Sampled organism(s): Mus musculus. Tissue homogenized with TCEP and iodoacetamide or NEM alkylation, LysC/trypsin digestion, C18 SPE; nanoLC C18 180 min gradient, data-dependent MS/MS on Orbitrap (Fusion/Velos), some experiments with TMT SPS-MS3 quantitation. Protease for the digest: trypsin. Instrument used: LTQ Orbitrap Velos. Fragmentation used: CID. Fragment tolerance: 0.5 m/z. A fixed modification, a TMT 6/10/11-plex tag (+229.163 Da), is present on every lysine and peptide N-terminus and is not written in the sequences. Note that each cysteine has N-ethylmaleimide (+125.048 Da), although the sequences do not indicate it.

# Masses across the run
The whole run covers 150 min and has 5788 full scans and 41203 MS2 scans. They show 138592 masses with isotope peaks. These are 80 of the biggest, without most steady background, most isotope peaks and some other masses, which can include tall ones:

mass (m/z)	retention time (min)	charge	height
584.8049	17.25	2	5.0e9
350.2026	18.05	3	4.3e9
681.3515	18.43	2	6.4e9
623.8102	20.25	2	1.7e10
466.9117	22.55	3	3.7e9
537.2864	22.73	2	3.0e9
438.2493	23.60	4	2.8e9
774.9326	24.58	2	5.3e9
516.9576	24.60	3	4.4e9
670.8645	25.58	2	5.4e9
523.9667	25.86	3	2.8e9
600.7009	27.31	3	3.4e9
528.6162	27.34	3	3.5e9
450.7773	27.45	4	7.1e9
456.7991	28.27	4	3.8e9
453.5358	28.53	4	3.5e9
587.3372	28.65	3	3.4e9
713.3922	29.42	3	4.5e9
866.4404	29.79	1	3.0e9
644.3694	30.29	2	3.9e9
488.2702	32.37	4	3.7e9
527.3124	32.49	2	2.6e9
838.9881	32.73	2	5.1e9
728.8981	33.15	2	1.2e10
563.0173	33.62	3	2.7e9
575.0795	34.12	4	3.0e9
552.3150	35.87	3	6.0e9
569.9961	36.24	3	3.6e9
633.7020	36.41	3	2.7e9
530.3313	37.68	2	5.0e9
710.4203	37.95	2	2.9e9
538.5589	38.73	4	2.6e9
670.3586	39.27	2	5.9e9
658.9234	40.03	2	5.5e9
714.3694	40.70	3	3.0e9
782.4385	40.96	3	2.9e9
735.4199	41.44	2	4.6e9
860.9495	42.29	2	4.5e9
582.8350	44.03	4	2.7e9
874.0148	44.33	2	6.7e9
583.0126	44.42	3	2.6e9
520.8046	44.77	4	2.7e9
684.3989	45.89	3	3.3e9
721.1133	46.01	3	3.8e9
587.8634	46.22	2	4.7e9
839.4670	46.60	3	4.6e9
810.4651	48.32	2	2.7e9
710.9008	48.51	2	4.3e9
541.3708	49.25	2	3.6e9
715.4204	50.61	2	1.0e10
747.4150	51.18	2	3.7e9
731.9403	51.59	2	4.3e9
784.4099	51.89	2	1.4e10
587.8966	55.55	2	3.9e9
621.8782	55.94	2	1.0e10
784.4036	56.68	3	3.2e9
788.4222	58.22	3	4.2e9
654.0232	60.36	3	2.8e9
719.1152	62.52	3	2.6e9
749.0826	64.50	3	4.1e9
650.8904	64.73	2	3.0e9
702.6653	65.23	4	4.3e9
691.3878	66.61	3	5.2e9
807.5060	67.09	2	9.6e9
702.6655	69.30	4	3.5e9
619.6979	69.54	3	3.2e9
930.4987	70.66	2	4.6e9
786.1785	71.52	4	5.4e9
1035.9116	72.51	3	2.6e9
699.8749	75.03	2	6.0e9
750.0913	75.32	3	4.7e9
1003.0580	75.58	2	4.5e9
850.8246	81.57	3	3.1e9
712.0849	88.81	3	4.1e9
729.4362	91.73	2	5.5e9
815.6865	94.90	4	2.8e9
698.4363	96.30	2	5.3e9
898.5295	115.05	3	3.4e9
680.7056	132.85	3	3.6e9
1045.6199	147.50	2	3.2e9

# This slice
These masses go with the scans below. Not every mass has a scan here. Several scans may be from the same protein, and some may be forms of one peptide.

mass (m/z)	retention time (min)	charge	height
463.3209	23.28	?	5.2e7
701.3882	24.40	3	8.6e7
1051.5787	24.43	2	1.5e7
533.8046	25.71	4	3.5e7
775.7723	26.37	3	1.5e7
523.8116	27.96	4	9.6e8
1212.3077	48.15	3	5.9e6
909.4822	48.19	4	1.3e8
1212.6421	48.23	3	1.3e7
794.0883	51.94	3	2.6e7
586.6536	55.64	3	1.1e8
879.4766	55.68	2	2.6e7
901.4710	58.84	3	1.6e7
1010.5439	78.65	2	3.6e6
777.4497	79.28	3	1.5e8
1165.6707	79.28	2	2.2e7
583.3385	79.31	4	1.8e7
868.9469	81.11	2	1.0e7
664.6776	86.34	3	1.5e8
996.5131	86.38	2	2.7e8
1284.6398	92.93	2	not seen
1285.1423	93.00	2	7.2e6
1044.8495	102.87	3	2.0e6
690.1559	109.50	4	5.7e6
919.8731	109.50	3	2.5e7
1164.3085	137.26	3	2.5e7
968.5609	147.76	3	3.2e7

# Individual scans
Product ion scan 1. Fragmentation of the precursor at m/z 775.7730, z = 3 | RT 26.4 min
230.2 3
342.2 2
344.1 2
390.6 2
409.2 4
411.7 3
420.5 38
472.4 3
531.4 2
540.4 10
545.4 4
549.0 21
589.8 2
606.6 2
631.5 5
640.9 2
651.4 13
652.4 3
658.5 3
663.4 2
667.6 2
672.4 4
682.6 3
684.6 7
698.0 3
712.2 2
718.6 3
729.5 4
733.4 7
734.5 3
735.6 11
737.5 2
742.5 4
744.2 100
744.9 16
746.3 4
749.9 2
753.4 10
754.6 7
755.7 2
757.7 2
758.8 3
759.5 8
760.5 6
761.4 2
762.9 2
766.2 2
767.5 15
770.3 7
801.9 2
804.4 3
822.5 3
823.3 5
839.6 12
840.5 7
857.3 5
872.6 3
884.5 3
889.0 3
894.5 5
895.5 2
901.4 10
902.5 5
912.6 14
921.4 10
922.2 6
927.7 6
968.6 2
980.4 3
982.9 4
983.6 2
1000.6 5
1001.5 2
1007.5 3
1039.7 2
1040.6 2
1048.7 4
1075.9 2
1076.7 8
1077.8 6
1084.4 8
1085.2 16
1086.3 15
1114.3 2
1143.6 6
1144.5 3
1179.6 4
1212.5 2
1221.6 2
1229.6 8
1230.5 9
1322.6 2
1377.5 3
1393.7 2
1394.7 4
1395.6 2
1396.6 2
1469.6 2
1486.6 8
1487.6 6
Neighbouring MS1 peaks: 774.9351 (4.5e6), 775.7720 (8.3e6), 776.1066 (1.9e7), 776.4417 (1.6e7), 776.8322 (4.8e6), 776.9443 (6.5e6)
Matches:
* NQSLSLQNDQEPPLKR - 0.99
Protein: tRNA (guanine(37)-N(1))-methyltransferase (Trmt5, Q9D0C4)
Peak assignments:
- 744.2: b11²⁺
- 420.5: y5²⁺
- 549.0: y7²⁺ or b8-H2O²⁺
- 839.6: y5
- 759.5: b5
- 1229.6: b9
- 840.5: y5+i
- 927.7: y14²⁺
- 1000.6: b7
- 672.4: b4
- 872.6: b6
- 472.4: b2
- 663.4: y9²⁺
- 531.4: a3
- 1001.5: b7+i
- 968.6: y6
- 344.1: b1

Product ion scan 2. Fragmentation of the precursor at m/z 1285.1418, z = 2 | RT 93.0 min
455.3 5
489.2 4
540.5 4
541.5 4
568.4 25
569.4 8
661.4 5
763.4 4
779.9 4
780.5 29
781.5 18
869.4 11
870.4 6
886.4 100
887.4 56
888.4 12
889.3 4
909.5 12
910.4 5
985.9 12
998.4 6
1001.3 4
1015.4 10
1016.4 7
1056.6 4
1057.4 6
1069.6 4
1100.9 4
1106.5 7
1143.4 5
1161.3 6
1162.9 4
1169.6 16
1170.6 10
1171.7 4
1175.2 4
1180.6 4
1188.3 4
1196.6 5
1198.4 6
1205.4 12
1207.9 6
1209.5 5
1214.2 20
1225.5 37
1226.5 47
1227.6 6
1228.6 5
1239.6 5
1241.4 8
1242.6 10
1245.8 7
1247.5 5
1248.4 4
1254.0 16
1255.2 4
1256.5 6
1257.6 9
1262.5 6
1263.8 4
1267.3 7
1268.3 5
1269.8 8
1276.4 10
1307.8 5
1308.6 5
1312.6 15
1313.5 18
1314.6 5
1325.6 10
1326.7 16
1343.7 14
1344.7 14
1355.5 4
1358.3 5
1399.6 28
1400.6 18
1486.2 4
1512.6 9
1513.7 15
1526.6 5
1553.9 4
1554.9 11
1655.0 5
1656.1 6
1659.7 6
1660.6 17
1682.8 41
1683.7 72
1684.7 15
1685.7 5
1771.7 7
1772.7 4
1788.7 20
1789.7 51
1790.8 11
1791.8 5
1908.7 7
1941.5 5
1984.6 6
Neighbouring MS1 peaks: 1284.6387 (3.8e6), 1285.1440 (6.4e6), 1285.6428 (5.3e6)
Matches:
* QPLPDEFLSSPLEPGACN[+0.9840]GSR - 0.50
* QPLPDEFLSSPLEPGACNGSR selected as M+1 - 0.40
Protein: Ubiquitin carboxyl-terminal hydrolase 4 (Usp4, P35123)
Peak assignments under the best match:
- 886.4: y16-H2O²⁺
- 887.4: y8
- 1789.7: y16
- 1226.5: y11
- 1682.8: b13
- 780.5: b5
- 568.4: b3
- 1400.6: y13
- 781.5: b5+i
- 1313.5: y12
- 1660.6: y15
- 1326.7: b10-NH3
- 1169.6: b8
- 1513.7: y14
- 1343.7: b10
- 1344.7: b10+i
- 909.5: b6
- 888.4: y8+i
- 1790.8: y16+i
- 869.4: y8-H2O
- 1276.4: prec-H2O²⁺
- 1170.6: b8+i
- 569.4: b3+i
- 1106.5: y20²⁺
- 1771.7: y16-H2O
- 1227.6: y11+i
- 1256.5: b9
- 998.4: y9-H2O
- 1209.5: y11-NH3
- 455.3: b2
- 1239.6: b9-NH3
- 1314.6: y12+i
- 910.4: b6+i
- 540.5: a3
- 1553.9: b12
- 1056.6: b7
- 763.4: b5-NH3

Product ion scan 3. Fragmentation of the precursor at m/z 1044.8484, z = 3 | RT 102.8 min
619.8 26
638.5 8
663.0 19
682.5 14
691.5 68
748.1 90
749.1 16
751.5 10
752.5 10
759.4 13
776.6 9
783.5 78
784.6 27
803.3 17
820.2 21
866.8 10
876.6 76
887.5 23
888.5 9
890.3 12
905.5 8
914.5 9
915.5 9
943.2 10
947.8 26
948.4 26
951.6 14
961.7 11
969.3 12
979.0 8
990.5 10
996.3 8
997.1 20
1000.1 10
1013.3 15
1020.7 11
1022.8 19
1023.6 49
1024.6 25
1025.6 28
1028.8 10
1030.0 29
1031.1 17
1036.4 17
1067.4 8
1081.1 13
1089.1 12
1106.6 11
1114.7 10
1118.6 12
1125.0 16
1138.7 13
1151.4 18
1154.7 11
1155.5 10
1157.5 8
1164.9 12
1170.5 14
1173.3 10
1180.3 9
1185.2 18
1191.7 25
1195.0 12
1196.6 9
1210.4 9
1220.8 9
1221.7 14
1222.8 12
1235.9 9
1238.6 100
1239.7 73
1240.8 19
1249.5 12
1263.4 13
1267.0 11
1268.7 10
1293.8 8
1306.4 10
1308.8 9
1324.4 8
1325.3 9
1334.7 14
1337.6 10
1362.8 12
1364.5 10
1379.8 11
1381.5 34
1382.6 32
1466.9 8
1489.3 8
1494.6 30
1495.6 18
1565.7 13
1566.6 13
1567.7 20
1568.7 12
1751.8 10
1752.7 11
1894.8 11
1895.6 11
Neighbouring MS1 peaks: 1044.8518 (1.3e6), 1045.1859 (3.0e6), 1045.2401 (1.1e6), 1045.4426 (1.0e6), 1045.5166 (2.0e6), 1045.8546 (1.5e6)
Matches:
* SEQEEYEAEGIAWE[+14.0157]PVQYFNNK - 0.35
* another sequence or form - 0.65
Protein: Unconventional myosin-Ic (Myo1c, Q9WTI7), if the peptide is right
Peak assignments:
- 1238.6: y8
- 748.1: b11²⁺
- 783.5: b12²⁺
- 876.6: y12²⁺ or b13²⁺
- 1239.7: y8+i
- 691.5: y9²⁺ or b10²⁺
- 1381.5: b10
- 1382.6: b10+i
- 1494.6: b11
- 947.8: b14²⁺
- 1191.7: b18²⁺
- 1567.7: y10
- 1495.6: b11+i
- 1565.7: b12
- 1566.6: b12+i
- 1568.7: y10+i
- 1752.7: y12+i
- 1895.6: b14+i
- 1894.8: b14
- 1306.4: b9-H2O
- 1364.5: b10-NH3 or y9-NH3
- 1751.8: y12
- 751.5: y4
- 914.5: y5

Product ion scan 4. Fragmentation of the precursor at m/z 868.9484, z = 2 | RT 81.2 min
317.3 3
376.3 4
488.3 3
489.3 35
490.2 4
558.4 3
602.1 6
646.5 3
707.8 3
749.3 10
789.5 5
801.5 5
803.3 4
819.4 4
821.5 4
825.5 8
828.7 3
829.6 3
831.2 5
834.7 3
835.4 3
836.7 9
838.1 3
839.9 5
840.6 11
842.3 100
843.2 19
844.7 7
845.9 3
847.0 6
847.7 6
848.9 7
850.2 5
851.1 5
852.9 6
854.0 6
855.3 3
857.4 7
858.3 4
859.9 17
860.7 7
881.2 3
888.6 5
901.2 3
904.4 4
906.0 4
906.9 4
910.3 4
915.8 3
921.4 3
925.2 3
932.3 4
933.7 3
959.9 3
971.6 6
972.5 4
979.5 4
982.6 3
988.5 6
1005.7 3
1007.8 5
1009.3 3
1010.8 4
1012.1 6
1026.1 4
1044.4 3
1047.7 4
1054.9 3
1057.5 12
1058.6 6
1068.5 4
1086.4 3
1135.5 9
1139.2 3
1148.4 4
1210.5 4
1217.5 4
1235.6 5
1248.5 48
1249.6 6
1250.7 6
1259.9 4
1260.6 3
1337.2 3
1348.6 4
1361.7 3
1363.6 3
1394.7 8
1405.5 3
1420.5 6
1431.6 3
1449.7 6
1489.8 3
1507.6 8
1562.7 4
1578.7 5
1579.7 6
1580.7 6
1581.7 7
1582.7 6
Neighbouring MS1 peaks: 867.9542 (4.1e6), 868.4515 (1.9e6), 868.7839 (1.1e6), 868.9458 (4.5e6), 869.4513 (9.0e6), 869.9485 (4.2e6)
Matches:
* SGDLFNCGSLTIR - 0.99
Protein: 2-oxoisovalerate dehydrogenase subunit beta, mitochondrial (Bckdhb, Q6P3A8)
Peak assignments:
- 1248.5: y10
- 489.3: b3
- 859.9: prec-H2O²⁺
- 749.3: b5
- 1135.5: y9
- 857.4: y7-NH3
- 1249.6: y10+i
- 988.5: y8
- 1449.7: b11
- 1235.6: b9
- 1348.6: b10
- 858.3: y7-NH3+i
- 1217.5: b9-H2O
- 1148.4: b8
- 1562.7: b12
- 490.2: b3+i
- 835.4: a6
- 1431.6: b11-H2O
- 317.3: b1
- 1363.6: y11

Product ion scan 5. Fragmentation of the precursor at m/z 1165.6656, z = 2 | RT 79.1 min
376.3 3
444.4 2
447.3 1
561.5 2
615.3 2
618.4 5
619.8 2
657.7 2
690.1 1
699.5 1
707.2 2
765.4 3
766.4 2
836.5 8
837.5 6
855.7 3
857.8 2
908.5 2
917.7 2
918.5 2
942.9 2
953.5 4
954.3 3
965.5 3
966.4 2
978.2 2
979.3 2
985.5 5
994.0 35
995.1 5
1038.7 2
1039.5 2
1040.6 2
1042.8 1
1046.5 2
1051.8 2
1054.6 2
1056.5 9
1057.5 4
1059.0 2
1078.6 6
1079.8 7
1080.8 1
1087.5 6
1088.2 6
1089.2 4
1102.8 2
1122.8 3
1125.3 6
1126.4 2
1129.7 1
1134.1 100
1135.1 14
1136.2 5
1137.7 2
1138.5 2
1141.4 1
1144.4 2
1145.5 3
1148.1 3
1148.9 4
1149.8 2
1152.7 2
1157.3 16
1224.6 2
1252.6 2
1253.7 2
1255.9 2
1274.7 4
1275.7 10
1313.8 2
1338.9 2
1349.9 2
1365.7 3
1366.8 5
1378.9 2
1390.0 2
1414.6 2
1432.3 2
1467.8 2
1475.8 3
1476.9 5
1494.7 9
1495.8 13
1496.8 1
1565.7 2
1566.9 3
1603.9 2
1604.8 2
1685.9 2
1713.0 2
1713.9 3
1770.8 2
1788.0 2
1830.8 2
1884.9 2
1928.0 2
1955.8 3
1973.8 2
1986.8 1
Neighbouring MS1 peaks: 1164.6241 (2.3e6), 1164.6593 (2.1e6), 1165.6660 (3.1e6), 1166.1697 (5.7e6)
Matches:
* DRLLQSNPVLEAFGNAK - 0.99
Protein: Unconventional myosin-Ic (Myo1c, Q9WTI7)
Peak assignments:
- 994.0: y16²⁺
- 1494.7: b11
- 1056.5: b7
- 836.5: y6
- 1078.6: y8
- 618.4: y4
- 1476.9: b11-H2O
- 1274.7: y10
- 1057.5: b7+i
- 765.4: y5
- 965.5: y7
- 855.7: b5
- 376.3: y1
- 1475.8: y12
- 1365.7: b10
- 1224.6: a9
- 766.4: y5+i
- 1565.7: b12
- 966.4: y7+i
- 1713.0: b13

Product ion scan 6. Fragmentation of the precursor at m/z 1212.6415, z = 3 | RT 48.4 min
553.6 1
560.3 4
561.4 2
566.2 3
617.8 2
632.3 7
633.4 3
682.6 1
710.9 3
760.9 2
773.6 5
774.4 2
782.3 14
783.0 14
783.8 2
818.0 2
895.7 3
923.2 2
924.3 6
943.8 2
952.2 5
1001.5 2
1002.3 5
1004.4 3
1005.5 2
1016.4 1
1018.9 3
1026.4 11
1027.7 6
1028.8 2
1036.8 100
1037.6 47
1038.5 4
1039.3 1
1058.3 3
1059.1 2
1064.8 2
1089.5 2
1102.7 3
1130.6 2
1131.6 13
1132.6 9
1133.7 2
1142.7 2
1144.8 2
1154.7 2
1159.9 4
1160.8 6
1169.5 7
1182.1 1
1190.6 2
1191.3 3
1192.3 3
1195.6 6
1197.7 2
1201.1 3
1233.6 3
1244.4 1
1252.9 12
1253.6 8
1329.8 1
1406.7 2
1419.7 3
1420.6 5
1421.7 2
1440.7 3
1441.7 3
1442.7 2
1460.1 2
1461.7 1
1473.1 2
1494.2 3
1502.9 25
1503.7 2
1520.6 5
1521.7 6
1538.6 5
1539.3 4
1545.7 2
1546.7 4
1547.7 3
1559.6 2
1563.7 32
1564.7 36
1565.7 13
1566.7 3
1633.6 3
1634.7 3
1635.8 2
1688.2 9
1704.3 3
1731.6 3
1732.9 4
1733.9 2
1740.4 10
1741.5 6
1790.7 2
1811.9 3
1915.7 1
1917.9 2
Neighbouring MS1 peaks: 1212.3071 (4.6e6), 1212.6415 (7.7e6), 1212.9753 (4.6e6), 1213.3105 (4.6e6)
Matches:
* TNDVKDSETDPELVITGEEKDIQESR selected as M+1 - 0.80
* another sequence or form - 0.20
Protein: Transport and Golgi organization protein 1 homolog (Mia3, Q8BI84), if the peptide is right
Peak assignments:
- 1036.8: y16²⁺
- 1564.7: b10+i
- 1563.7: b10
- 782.3: b10²⁺
- 1131.6: b6
- 1252.9: y20²⁺
- 1132.6: b6+i
- 632.3: y5
- 1538.6: y23²⁺
- 1520.6: y11
- 952.2: b13²⁺
- 560.3: b3
- 1546.7: b10-NH3
- 1732.9: y13
- 1547.7: b10-NH3+i
- 1233.6: y8
- 633.4: y5+i
- 1419.7: y10
- 1144.8: y18²⁺
- 1545.7: b10-H2O
- 1733.9: y13+i
- 561.4: b3+i

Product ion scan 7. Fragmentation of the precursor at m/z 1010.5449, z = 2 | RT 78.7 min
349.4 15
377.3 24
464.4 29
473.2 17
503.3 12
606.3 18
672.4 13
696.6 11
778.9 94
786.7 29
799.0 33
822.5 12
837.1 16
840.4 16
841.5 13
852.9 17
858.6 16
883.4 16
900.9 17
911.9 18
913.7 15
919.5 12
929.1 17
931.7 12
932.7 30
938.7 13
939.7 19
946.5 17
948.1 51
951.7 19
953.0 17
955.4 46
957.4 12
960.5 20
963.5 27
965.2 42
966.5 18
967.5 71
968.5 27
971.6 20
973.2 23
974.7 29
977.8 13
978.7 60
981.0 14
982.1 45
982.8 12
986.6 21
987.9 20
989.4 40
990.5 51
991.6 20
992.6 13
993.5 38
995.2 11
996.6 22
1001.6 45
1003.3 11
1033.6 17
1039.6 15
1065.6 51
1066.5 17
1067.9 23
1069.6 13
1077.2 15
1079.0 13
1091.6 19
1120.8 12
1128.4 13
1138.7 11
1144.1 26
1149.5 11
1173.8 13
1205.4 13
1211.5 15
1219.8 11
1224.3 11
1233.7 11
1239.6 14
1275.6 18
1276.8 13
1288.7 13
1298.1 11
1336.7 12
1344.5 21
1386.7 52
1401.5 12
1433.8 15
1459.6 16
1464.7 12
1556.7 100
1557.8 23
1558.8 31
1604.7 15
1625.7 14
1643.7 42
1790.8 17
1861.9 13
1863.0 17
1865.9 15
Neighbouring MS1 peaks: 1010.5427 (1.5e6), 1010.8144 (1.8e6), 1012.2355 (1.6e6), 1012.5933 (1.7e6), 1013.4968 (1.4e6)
Matches:
* FSPPSPLPQAVFSSSSR - 0.99
Protein: Transcriptional enhancer factor TEF-5 (Tead3, P70210)
Peak assignments:
- 1556.7: y15
- 778.9: y15²⁺
- 1065.6: y10
- 955.4: b7
- 1001.6: prec-H2O²⁺
- 1643.7: y16
- 464.4: b2
- 377.3: b1
- 1557.8: y15+i
- 1275.6: y12
- 1066.5: y10+i
- 840.4: y8
- 1459.6: y14
- 349.4: y3 or a1
- 1276.8: y12+i
- 822.5: y16²⁺ or y8-H2O
- 1233.7: b10-H2O

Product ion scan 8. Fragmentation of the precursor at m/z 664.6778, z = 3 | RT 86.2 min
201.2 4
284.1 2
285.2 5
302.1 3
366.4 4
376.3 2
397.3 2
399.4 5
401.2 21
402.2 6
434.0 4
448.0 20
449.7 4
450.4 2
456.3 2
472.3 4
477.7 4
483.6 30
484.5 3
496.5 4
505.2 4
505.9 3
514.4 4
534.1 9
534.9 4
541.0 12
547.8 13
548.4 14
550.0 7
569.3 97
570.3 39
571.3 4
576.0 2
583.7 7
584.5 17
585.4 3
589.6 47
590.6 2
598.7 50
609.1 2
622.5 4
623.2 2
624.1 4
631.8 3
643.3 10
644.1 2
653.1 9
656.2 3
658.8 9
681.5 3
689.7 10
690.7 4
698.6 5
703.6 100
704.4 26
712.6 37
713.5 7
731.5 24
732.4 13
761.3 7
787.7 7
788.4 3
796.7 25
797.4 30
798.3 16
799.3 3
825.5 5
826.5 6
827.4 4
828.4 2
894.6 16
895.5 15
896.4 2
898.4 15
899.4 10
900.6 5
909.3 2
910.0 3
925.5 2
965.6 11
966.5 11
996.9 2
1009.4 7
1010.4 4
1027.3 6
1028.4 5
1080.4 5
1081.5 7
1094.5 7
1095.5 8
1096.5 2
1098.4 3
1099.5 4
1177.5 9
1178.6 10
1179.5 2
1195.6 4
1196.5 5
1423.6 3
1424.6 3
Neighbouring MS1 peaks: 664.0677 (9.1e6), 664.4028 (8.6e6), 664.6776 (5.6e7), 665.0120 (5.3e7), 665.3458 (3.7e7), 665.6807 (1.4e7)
Matches:
* LLQFYAETCPAPER - 0.99
Protein: Unconventional myosin-Ic (Myo1c, Q9WTI7)
Peak assignments:
- 703.6: b9-H2O²⁺
- 569.3: y5
- 598.7: b8²⁺
- 589.6: b8-H2O²⁺
- 570.3: y5+i
- 712.6: b9²⁺
- 797.4: y6
- 483.6: b6²⁺
- 796.7: b11²⁺
- 731.5: b4
- 401.2: y3
- 448.0: b5²⁺
- 584.5: b3
- 894.6: b5
- 798.3: y6+i
- 898.4: y7
- 732.4: b4+i
- 547.8: b7²⁺
- 965.6: b6
- 899.4: y7+i
- 658.8: prec-H2O³⁺
- 1081.5: y9-NH3
- 402.2: y3+i
- 825.5: y13²⁺
- 1195.6: b8
- 514.4: y8²⁺
- 472.3: y4
- 449.7: y7²⁺
- 585.4: b3+i
- 456.3: b2

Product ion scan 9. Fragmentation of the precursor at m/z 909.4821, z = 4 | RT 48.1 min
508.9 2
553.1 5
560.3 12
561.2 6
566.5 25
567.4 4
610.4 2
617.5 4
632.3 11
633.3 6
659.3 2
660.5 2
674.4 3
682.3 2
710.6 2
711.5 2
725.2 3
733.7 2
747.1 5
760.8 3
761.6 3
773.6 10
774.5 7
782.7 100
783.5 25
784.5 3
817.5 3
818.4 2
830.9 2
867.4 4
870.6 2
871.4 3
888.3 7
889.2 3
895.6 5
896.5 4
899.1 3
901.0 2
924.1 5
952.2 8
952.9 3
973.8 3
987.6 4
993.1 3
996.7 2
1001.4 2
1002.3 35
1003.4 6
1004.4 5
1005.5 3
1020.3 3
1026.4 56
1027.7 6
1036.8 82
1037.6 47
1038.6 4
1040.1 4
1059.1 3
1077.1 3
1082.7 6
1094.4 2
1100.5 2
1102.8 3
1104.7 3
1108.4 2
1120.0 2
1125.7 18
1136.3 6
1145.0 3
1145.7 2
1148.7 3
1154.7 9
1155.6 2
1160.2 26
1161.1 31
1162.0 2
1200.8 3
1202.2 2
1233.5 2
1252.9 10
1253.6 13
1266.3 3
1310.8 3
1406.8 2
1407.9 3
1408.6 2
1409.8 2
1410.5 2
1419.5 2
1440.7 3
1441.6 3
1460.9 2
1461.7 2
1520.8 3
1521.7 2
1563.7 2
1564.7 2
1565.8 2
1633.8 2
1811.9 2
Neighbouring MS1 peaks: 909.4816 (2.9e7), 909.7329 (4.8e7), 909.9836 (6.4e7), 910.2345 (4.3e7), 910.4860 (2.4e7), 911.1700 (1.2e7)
Matches:
* TNDVKDSETDPELVITGEEKDIQESR - 0.99
Protein: Transport and Golgi organization protein 1 homolog (Mia3, Q8BI84)
Peak assignments:
- 782.7: b10²⁺
- 1036.8: y16²⁺
- 1002.3: b21³⁺
- 566.5: b6²⁺
- 1125.7: b24³⁺
- 560.3: b3
- 632.3: y5
- 1252.9: y20²⁺
- 773.6: b10-H2O²⁺
- 1154.7: b25³⁺
- 952.2: b13²⁺
- 633.3: y5+i
- 1520.8: y11
- 1266.3: b19²⁺
- 1104.7: y7
- 1521.7: y11+i
- 659.3: b4

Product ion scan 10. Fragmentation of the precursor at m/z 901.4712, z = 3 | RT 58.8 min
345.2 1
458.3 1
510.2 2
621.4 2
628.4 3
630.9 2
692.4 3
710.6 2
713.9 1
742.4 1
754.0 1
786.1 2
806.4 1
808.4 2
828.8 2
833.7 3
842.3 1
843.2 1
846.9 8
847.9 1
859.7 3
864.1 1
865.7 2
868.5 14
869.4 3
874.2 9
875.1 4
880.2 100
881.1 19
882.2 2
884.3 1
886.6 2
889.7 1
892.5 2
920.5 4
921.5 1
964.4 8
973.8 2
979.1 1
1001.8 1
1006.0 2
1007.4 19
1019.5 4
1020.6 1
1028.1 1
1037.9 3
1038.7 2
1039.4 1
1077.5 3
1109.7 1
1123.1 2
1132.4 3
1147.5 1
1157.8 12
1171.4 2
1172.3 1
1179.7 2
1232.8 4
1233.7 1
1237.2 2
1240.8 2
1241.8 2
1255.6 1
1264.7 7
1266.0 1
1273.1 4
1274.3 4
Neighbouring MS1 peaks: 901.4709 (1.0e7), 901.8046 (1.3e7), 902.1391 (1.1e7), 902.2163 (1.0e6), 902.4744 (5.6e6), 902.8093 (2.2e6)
Matches: none found

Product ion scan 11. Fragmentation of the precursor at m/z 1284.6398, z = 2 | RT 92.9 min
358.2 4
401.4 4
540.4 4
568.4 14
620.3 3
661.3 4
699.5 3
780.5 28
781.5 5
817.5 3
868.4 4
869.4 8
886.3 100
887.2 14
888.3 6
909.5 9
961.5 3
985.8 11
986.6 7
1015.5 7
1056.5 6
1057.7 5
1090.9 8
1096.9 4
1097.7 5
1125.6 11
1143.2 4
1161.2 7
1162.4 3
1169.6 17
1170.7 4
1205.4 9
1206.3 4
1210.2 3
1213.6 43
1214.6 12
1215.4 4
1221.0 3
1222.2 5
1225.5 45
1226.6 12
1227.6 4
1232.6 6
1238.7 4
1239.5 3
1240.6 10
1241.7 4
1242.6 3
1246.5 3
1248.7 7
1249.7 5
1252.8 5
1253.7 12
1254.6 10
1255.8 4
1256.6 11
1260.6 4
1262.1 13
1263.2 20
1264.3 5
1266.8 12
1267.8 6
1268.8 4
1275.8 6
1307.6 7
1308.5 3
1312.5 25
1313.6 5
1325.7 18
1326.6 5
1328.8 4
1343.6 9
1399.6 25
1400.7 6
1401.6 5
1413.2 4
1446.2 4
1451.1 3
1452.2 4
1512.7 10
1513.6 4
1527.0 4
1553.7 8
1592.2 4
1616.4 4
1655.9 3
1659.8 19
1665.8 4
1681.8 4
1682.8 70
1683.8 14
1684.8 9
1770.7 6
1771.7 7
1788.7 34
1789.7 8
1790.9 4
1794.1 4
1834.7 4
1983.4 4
Matches:
* QPLPDEFLSSPLEPGACNGSR - 0.99
Protein: Ubiquitin carboxyl-terminal hydrolase 4 (Usp4, P35123)
Peak assignments:
- 886.3: y8
- 1682.8: b13
- 1225.5: y11
- 1788.7: y16
- 780.5: b5
- 1399.6: y13
- 1312.5: y12
- 1659.8: y15
- 1325.7: b10-H2O
- 1169.6: b8
- 887.2: y8+i
- 568.4: b3
- 1683.8: b13+i
- 1226.6: y11+i
- 1256.6: b9
- 1512.7: y14
- 1343.6: b10
- 909.5: b6
- 1553.7: b12
- 1789.7: y16+i
- 869.4: y8-NH3
- 1015.5: y9
- 1275.8: prec-H2O²⁺
- 1056.5: b7
- 1400.7: y13+i
- 1770.7: y16-H2O
- 1313.6: y12+i
- 781.5: b5+i
- 1238.7: b9-H2O
- 540.4: a3
- 868.4: y8-H2O
- 1170.7: b8+i
- 1513.6: y14+i
- 1665.8: b13-NH3
- 358.2: b1
- 661.3: y5

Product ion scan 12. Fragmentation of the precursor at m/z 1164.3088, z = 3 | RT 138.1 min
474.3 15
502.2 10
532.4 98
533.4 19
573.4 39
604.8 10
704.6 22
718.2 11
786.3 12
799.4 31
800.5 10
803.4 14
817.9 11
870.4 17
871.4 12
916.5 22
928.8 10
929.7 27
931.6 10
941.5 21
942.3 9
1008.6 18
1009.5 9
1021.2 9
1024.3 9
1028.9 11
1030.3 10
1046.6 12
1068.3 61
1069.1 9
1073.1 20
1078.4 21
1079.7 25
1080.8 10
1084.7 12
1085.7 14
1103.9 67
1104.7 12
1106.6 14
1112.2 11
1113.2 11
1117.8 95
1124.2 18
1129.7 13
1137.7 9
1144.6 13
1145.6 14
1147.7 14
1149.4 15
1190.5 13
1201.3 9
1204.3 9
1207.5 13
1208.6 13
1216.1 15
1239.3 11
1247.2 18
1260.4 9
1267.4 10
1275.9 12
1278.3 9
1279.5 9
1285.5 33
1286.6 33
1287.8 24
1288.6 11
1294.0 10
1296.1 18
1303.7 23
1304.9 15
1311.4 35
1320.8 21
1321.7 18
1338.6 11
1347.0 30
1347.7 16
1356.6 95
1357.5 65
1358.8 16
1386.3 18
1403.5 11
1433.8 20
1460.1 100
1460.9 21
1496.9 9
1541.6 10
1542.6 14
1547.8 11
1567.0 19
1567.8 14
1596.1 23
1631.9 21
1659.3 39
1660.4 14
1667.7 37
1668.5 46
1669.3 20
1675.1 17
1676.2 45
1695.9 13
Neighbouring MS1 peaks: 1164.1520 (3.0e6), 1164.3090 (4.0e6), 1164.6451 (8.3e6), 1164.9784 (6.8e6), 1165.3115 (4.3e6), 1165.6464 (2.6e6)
Matches:
* AGGSAPEAAGSAEAPLQYSLLLQYLVGDKR - 0.99
Protein: Mitochondrial import inner membrane translocase subunit Tim22 (Timm22, Q9CQ85)
Peak assignments:
- 1460.1: y25²⁺
- 532.4: y2
- 1356.6: b14
- 1103.9: y17²⁺
- 1357.5: b14+i
- 1068.3: y16²⁺
- 573.4: b5
- 1659.3: b29²⁺
- 1311.4: y22²⁺
- 1285.5: b13
- 1286.6: b13+i
- 799.4: b7
- 1347.0: y23²⁺
- 929.7: b18²⁺
- 1079.7: y7
- 1596.1: y29²⁺
- 916.5: y6
- 704.6: y4
- 941.5: b9
- 1320.8: y9
- 1433.8: y10
- 533.4: y2+i
- 1321.7: y9+i
- 1247.2: y20²⁺
- 870.4: b8
- 474.3: a4
- 1275.9: y21²⁺
- 871.4: b8+i
- 800.5: b7+i
- 502.2: b4
- 1080.8: y7+i
- 942.3: b9+i

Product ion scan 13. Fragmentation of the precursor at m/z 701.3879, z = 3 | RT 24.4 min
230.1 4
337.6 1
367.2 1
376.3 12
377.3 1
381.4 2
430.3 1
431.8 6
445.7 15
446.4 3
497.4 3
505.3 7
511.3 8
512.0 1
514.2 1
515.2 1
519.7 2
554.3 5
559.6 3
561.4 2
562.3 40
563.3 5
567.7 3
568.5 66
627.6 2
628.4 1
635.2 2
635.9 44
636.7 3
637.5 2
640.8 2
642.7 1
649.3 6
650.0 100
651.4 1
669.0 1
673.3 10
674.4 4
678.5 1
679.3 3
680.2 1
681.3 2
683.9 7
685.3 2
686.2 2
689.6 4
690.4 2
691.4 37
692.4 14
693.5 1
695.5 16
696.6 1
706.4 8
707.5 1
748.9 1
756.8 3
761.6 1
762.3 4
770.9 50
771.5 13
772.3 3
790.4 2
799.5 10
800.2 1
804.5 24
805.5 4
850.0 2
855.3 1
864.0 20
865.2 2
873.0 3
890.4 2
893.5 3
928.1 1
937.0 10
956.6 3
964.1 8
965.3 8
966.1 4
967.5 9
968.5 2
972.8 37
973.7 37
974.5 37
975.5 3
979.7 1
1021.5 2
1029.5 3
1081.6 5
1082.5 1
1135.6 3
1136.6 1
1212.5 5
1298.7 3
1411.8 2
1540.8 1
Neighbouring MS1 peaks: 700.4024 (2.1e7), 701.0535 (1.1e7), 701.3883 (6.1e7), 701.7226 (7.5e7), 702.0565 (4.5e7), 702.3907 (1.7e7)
Matches:
* SKSEMNYIEGEK - 0.99
Protein: Sorbin and SH3 domain-containing protein 1 (Sorbs1, Q62417)
Peak assignments:
- 650.0: b7²⁺
- 568.5: b6²⁺
- 770.9: b9²⁺
- 562.3: y3
- 691.4: y4
- 804.5: y5
- 864.0: b11²⁺
- 695.5: prec-H2O³⁺
- 445.7: b4²⁺
- 692.4: y4+i
- 376.3: y1
- 799.5: b10²⁺
- 673.3: y4-H2O
- 967.5: y6
- 511.3: b5²⁺
- 706.4: b8²⁺
- 505.3: y2
- 1081.6: y7
- 563.3: y3+i
- 1212.5: y8
- 805.5: y5+i
- 1135.6: b6
- 1298.7: b7
- 893.5: y11²⁺
- 1021.5: b5
- 890.4: b4
- 1411.8: b8
- 968.5: y6+i
- 377.3: y1+i
- 1540.8: b9
- 1082.5: y7+i
- 1136.6: b6+i

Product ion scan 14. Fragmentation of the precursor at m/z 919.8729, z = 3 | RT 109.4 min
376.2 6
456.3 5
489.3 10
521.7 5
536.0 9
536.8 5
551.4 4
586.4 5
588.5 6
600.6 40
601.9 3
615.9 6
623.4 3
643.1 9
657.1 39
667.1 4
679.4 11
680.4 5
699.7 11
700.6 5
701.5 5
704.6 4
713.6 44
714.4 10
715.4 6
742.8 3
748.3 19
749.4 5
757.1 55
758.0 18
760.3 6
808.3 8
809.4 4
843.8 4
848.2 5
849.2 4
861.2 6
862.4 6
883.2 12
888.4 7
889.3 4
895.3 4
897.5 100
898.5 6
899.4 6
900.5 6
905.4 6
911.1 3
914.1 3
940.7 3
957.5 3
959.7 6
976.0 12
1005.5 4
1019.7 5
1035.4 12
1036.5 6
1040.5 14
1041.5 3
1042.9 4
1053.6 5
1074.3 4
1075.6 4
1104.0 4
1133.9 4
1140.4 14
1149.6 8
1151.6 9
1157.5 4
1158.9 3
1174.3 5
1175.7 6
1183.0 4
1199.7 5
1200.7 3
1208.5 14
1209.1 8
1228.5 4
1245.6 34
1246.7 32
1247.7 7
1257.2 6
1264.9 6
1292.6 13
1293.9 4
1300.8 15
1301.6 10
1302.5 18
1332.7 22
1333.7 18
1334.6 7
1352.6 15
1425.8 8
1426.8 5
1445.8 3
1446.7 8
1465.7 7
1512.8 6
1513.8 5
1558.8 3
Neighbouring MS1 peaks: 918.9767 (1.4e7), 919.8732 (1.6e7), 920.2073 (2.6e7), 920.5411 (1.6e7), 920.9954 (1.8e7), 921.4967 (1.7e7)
Matches:
* IIAKGEELLSPLNLEQAAYAR - 0.99
Protein: Unconventional myosin-Ic (Myo1c, Q9WTI7)
Peak assignments:
- 757.1: b10²⁺
- 713.6: b9²⁺
- 600.6: b7²⁺
- 657.1: b8²⁺
- 1245.6: y11
- 1246.7: y11+i
- 1332.7: y12
- 748.3: b10-H2O²⁺ or b10-NH3²⁺
- 1333.7: y12+i
- 1040.5: b15²⁺
- 1208.5: y20²⁺
- 1292.6: b20²⁺
- 1035.4: y9
- 976.0: b14²⁺
- 679.4: y6
- 536.0: b6²⁺
- 1151.6: y19²⁺
- 808.3: y7
- 1425.8: b9
- 1036.5: y9+i
- 1512.8: b10
- 1513.8: b10+i
- 680.4: y6+i
- 456.3: b2
- 1053.6: b6-NH3
- 1199.7: b7
- 1426.8: b9+i
- 809.4: y7+i
- 1445.8: y13
- 1558.8: y14
- 623.4: y11²⁺
- 1200.7: b7+i

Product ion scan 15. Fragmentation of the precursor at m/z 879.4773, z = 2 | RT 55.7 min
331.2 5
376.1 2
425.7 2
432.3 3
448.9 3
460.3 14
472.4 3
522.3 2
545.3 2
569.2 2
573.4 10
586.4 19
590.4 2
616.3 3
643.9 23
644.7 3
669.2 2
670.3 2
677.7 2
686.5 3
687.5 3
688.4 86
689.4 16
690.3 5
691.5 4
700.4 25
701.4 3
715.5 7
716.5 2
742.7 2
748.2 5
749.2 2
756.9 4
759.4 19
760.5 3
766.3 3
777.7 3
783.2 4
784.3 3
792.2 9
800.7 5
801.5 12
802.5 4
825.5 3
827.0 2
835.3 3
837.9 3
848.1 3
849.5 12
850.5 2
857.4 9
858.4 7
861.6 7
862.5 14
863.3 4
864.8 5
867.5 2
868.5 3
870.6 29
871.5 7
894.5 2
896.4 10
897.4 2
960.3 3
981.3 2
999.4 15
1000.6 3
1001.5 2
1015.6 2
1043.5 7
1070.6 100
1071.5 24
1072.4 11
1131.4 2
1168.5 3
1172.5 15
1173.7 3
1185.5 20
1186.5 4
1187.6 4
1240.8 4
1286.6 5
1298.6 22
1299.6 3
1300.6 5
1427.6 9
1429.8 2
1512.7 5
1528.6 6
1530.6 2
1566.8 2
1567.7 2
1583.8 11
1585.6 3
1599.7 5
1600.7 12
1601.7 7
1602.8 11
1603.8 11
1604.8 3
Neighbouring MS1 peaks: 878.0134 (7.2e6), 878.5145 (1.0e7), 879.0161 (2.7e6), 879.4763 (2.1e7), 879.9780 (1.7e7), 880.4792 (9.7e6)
Matches:
* TELDAHFENLLAR - 0.99
Protein: Endophilin-B2 (Sh3glb2, Q8R3V5)
Peak assignments:
- 1070.6: y9
- 688.4: b4
- 870.6: prec-H2O²⁺
- 700.4: b10²⁺
- 1071.5: y9+i
- 643.9: b9²⁺
- 1298.6: y11
- 1185.5: y10
- 586.4: y5
- 759.4: b5
- 689.4: b4+i
- 1172.5: b8
- 999.4: y8
- 862.5: y7
- 460.3: b2
- 1583.8: b12
- 573.4: b3
- 896.4: b6
- 1427.6: y12
- 715.5: y6
- 1043.5: b7
- 1512.7: b11
- 331.2: b1
- 1286.6: b9
- 1186.5: y10+i
- 863.3: y7+i
- 1168.5: y10-NH3
- 868.5: a6
- 760.5: b5+i
- 1299.6: y11+i
- 472.4: y4
- 1000.6: y8+i
- 432.3: a2
- 670.3: b4-H2O
- 897.4: b6+i
- 716.5: y6+i
- 545.3: a3
- 569.2: y5-NH3
- 1567.7: b12-NH3+i
- 1566.8: b12-NH3

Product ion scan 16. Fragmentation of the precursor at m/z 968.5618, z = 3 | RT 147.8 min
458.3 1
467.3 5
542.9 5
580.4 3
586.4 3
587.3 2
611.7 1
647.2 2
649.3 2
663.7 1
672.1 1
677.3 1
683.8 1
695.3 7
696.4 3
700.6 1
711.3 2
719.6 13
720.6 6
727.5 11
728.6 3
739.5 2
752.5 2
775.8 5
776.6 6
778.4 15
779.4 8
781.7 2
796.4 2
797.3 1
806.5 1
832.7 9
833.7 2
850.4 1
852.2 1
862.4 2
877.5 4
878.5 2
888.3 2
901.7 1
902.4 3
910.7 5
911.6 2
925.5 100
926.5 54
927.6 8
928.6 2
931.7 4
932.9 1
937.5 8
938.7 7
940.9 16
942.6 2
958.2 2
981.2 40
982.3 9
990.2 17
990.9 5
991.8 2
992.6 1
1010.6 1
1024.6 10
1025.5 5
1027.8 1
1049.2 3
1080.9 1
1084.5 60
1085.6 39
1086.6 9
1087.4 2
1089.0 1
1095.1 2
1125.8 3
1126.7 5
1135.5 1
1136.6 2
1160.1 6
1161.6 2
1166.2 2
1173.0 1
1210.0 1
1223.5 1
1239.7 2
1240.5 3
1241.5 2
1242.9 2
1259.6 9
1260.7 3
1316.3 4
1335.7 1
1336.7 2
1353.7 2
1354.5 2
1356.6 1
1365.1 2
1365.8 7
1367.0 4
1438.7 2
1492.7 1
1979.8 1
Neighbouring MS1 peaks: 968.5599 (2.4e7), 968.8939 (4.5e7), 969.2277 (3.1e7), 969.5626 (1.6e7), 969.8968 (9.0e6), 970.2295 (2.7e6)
Matches:
* AAQINPLFPGQALLDTVPEIQALVR - 0.99
Protein: 2-oxoadipate dehydrogenase complex component E1 (Dhtkd1, A2ATU0)
Peak assignments:
- 925.5: y8
- 1084.5: b8
- 926.5: y8+i
- 981.2: b17-H2O²⁺
- 1085.6: b8+i
- 990.2: b17²⁺
- 940.9: b16²⁺
- 719.6: b12²⁺
- 727.5: b5
- 1024.6: y9
- 832.7: b14²⁺
- 1259.6: b22²⁺
- 937.5: b7
- 1365.8: b24²⁺
- 1160.1: b20²⁺
- 910.7: y17²⁺
- 1025.5: y9+i
- 931.7: b16-H2O²⁺
- 728.6: b5+i
- 586.4: y5
- 1353.7: y12

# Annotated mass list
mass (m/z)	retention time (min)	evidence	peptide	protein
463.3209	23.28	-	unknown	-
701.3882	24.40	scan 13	SKSEMNYIEGEK	Sorbs1
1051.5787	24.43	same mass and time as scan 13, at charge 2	SKSEMNYIEGEK	Sorbs1
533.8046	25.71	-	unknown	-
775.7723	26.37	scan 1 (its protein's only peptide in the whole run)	NQSLSLQNDQEPPLKR	Trmt5 (rests on one peptide)
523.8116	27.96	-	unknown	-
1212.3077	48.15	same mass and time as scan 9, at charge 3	TNDVKDSETDPELVITGEEKDIQESR	Mia3
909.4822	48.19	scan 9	TNDVKDSETDPELVITGEEKDIQESR	Mia3
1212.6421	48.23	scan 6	TNDVKDSETDPELVITGEEKDIQESR selected as M+1 (uncertain)	Mia3, if the peptide is right
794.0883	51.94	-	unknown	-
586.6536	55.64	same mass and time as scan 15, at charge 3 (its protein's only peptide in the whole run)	TELDAHFENLLAR	Sh3glb2 (rests on one peptide)
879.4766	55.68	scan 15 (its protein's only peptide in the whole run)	TELDAHFENLLAR	Sh3glb2 (rests on one peptide)
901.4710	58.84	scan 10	unknown	-
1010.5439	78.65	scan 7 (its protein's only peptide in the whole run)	FSPPSPLPQAVFSSSSR	Tead3 (rests on one peptide)
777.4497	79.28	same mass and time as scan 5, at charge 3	DRLLQSNPVLEAFGNAK	Myo1c
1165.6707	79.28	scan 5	DRLLQSNPVLEAFGNAK	Myo1c
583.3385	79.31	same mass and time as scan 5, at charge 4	DRLLQSNPVLEAFGNAK	Myo1c
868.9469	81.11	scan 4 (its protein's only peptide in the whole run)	SGDLFNCGSLTIR	Bckdhb (rests on one peptide)
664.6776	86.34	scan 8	LLQFYAETCPAPER	Myo1c
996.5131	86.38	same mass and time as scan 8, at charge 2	LLQFYAETCPAPER	Myo1c
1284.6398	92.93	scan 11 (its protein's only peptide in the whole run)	QPLPDEFLSSPLEPGACNGSR	Usp4 (rests on one peptide)
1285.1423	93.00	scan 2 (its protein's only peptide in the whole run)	QPLPDEFLSSPLEPGACN[+0.9840]GSR (uncertain)	Usp4 (rests on one peptide)
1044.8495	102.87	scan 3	SEQEEYEAEGIAWE[+14.0157]PVQYFNNK (only a guess)	Myo1c, if the peptide is right
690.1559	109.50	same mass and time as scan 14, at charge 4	IIAKGEELLSPLNLEQAAYAR	Myo1c
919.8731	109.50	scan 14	IIAKGEELLSPLNLEQAAYAR	Myo1c
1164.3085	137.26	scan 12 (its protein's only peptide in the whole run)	AGGSAPEAAGSAEAPLQYSLLLQYLVGDKR	Timm22 (rests on one peptide)
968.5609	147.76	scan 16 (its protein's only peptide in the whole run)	AAQINPLFPGQALLDTVPEIQALVR	Dhtkd1 (rests on one peptide)

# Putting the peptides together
- Scans 5, 8 and 14: 3 peptides of Unconventional myosin-Ic (Myo1c, Q9WTI7). These scans cover residues 153-166, 172-188 and 358-378 of its 1063 residues. Scan 3 may belong here too.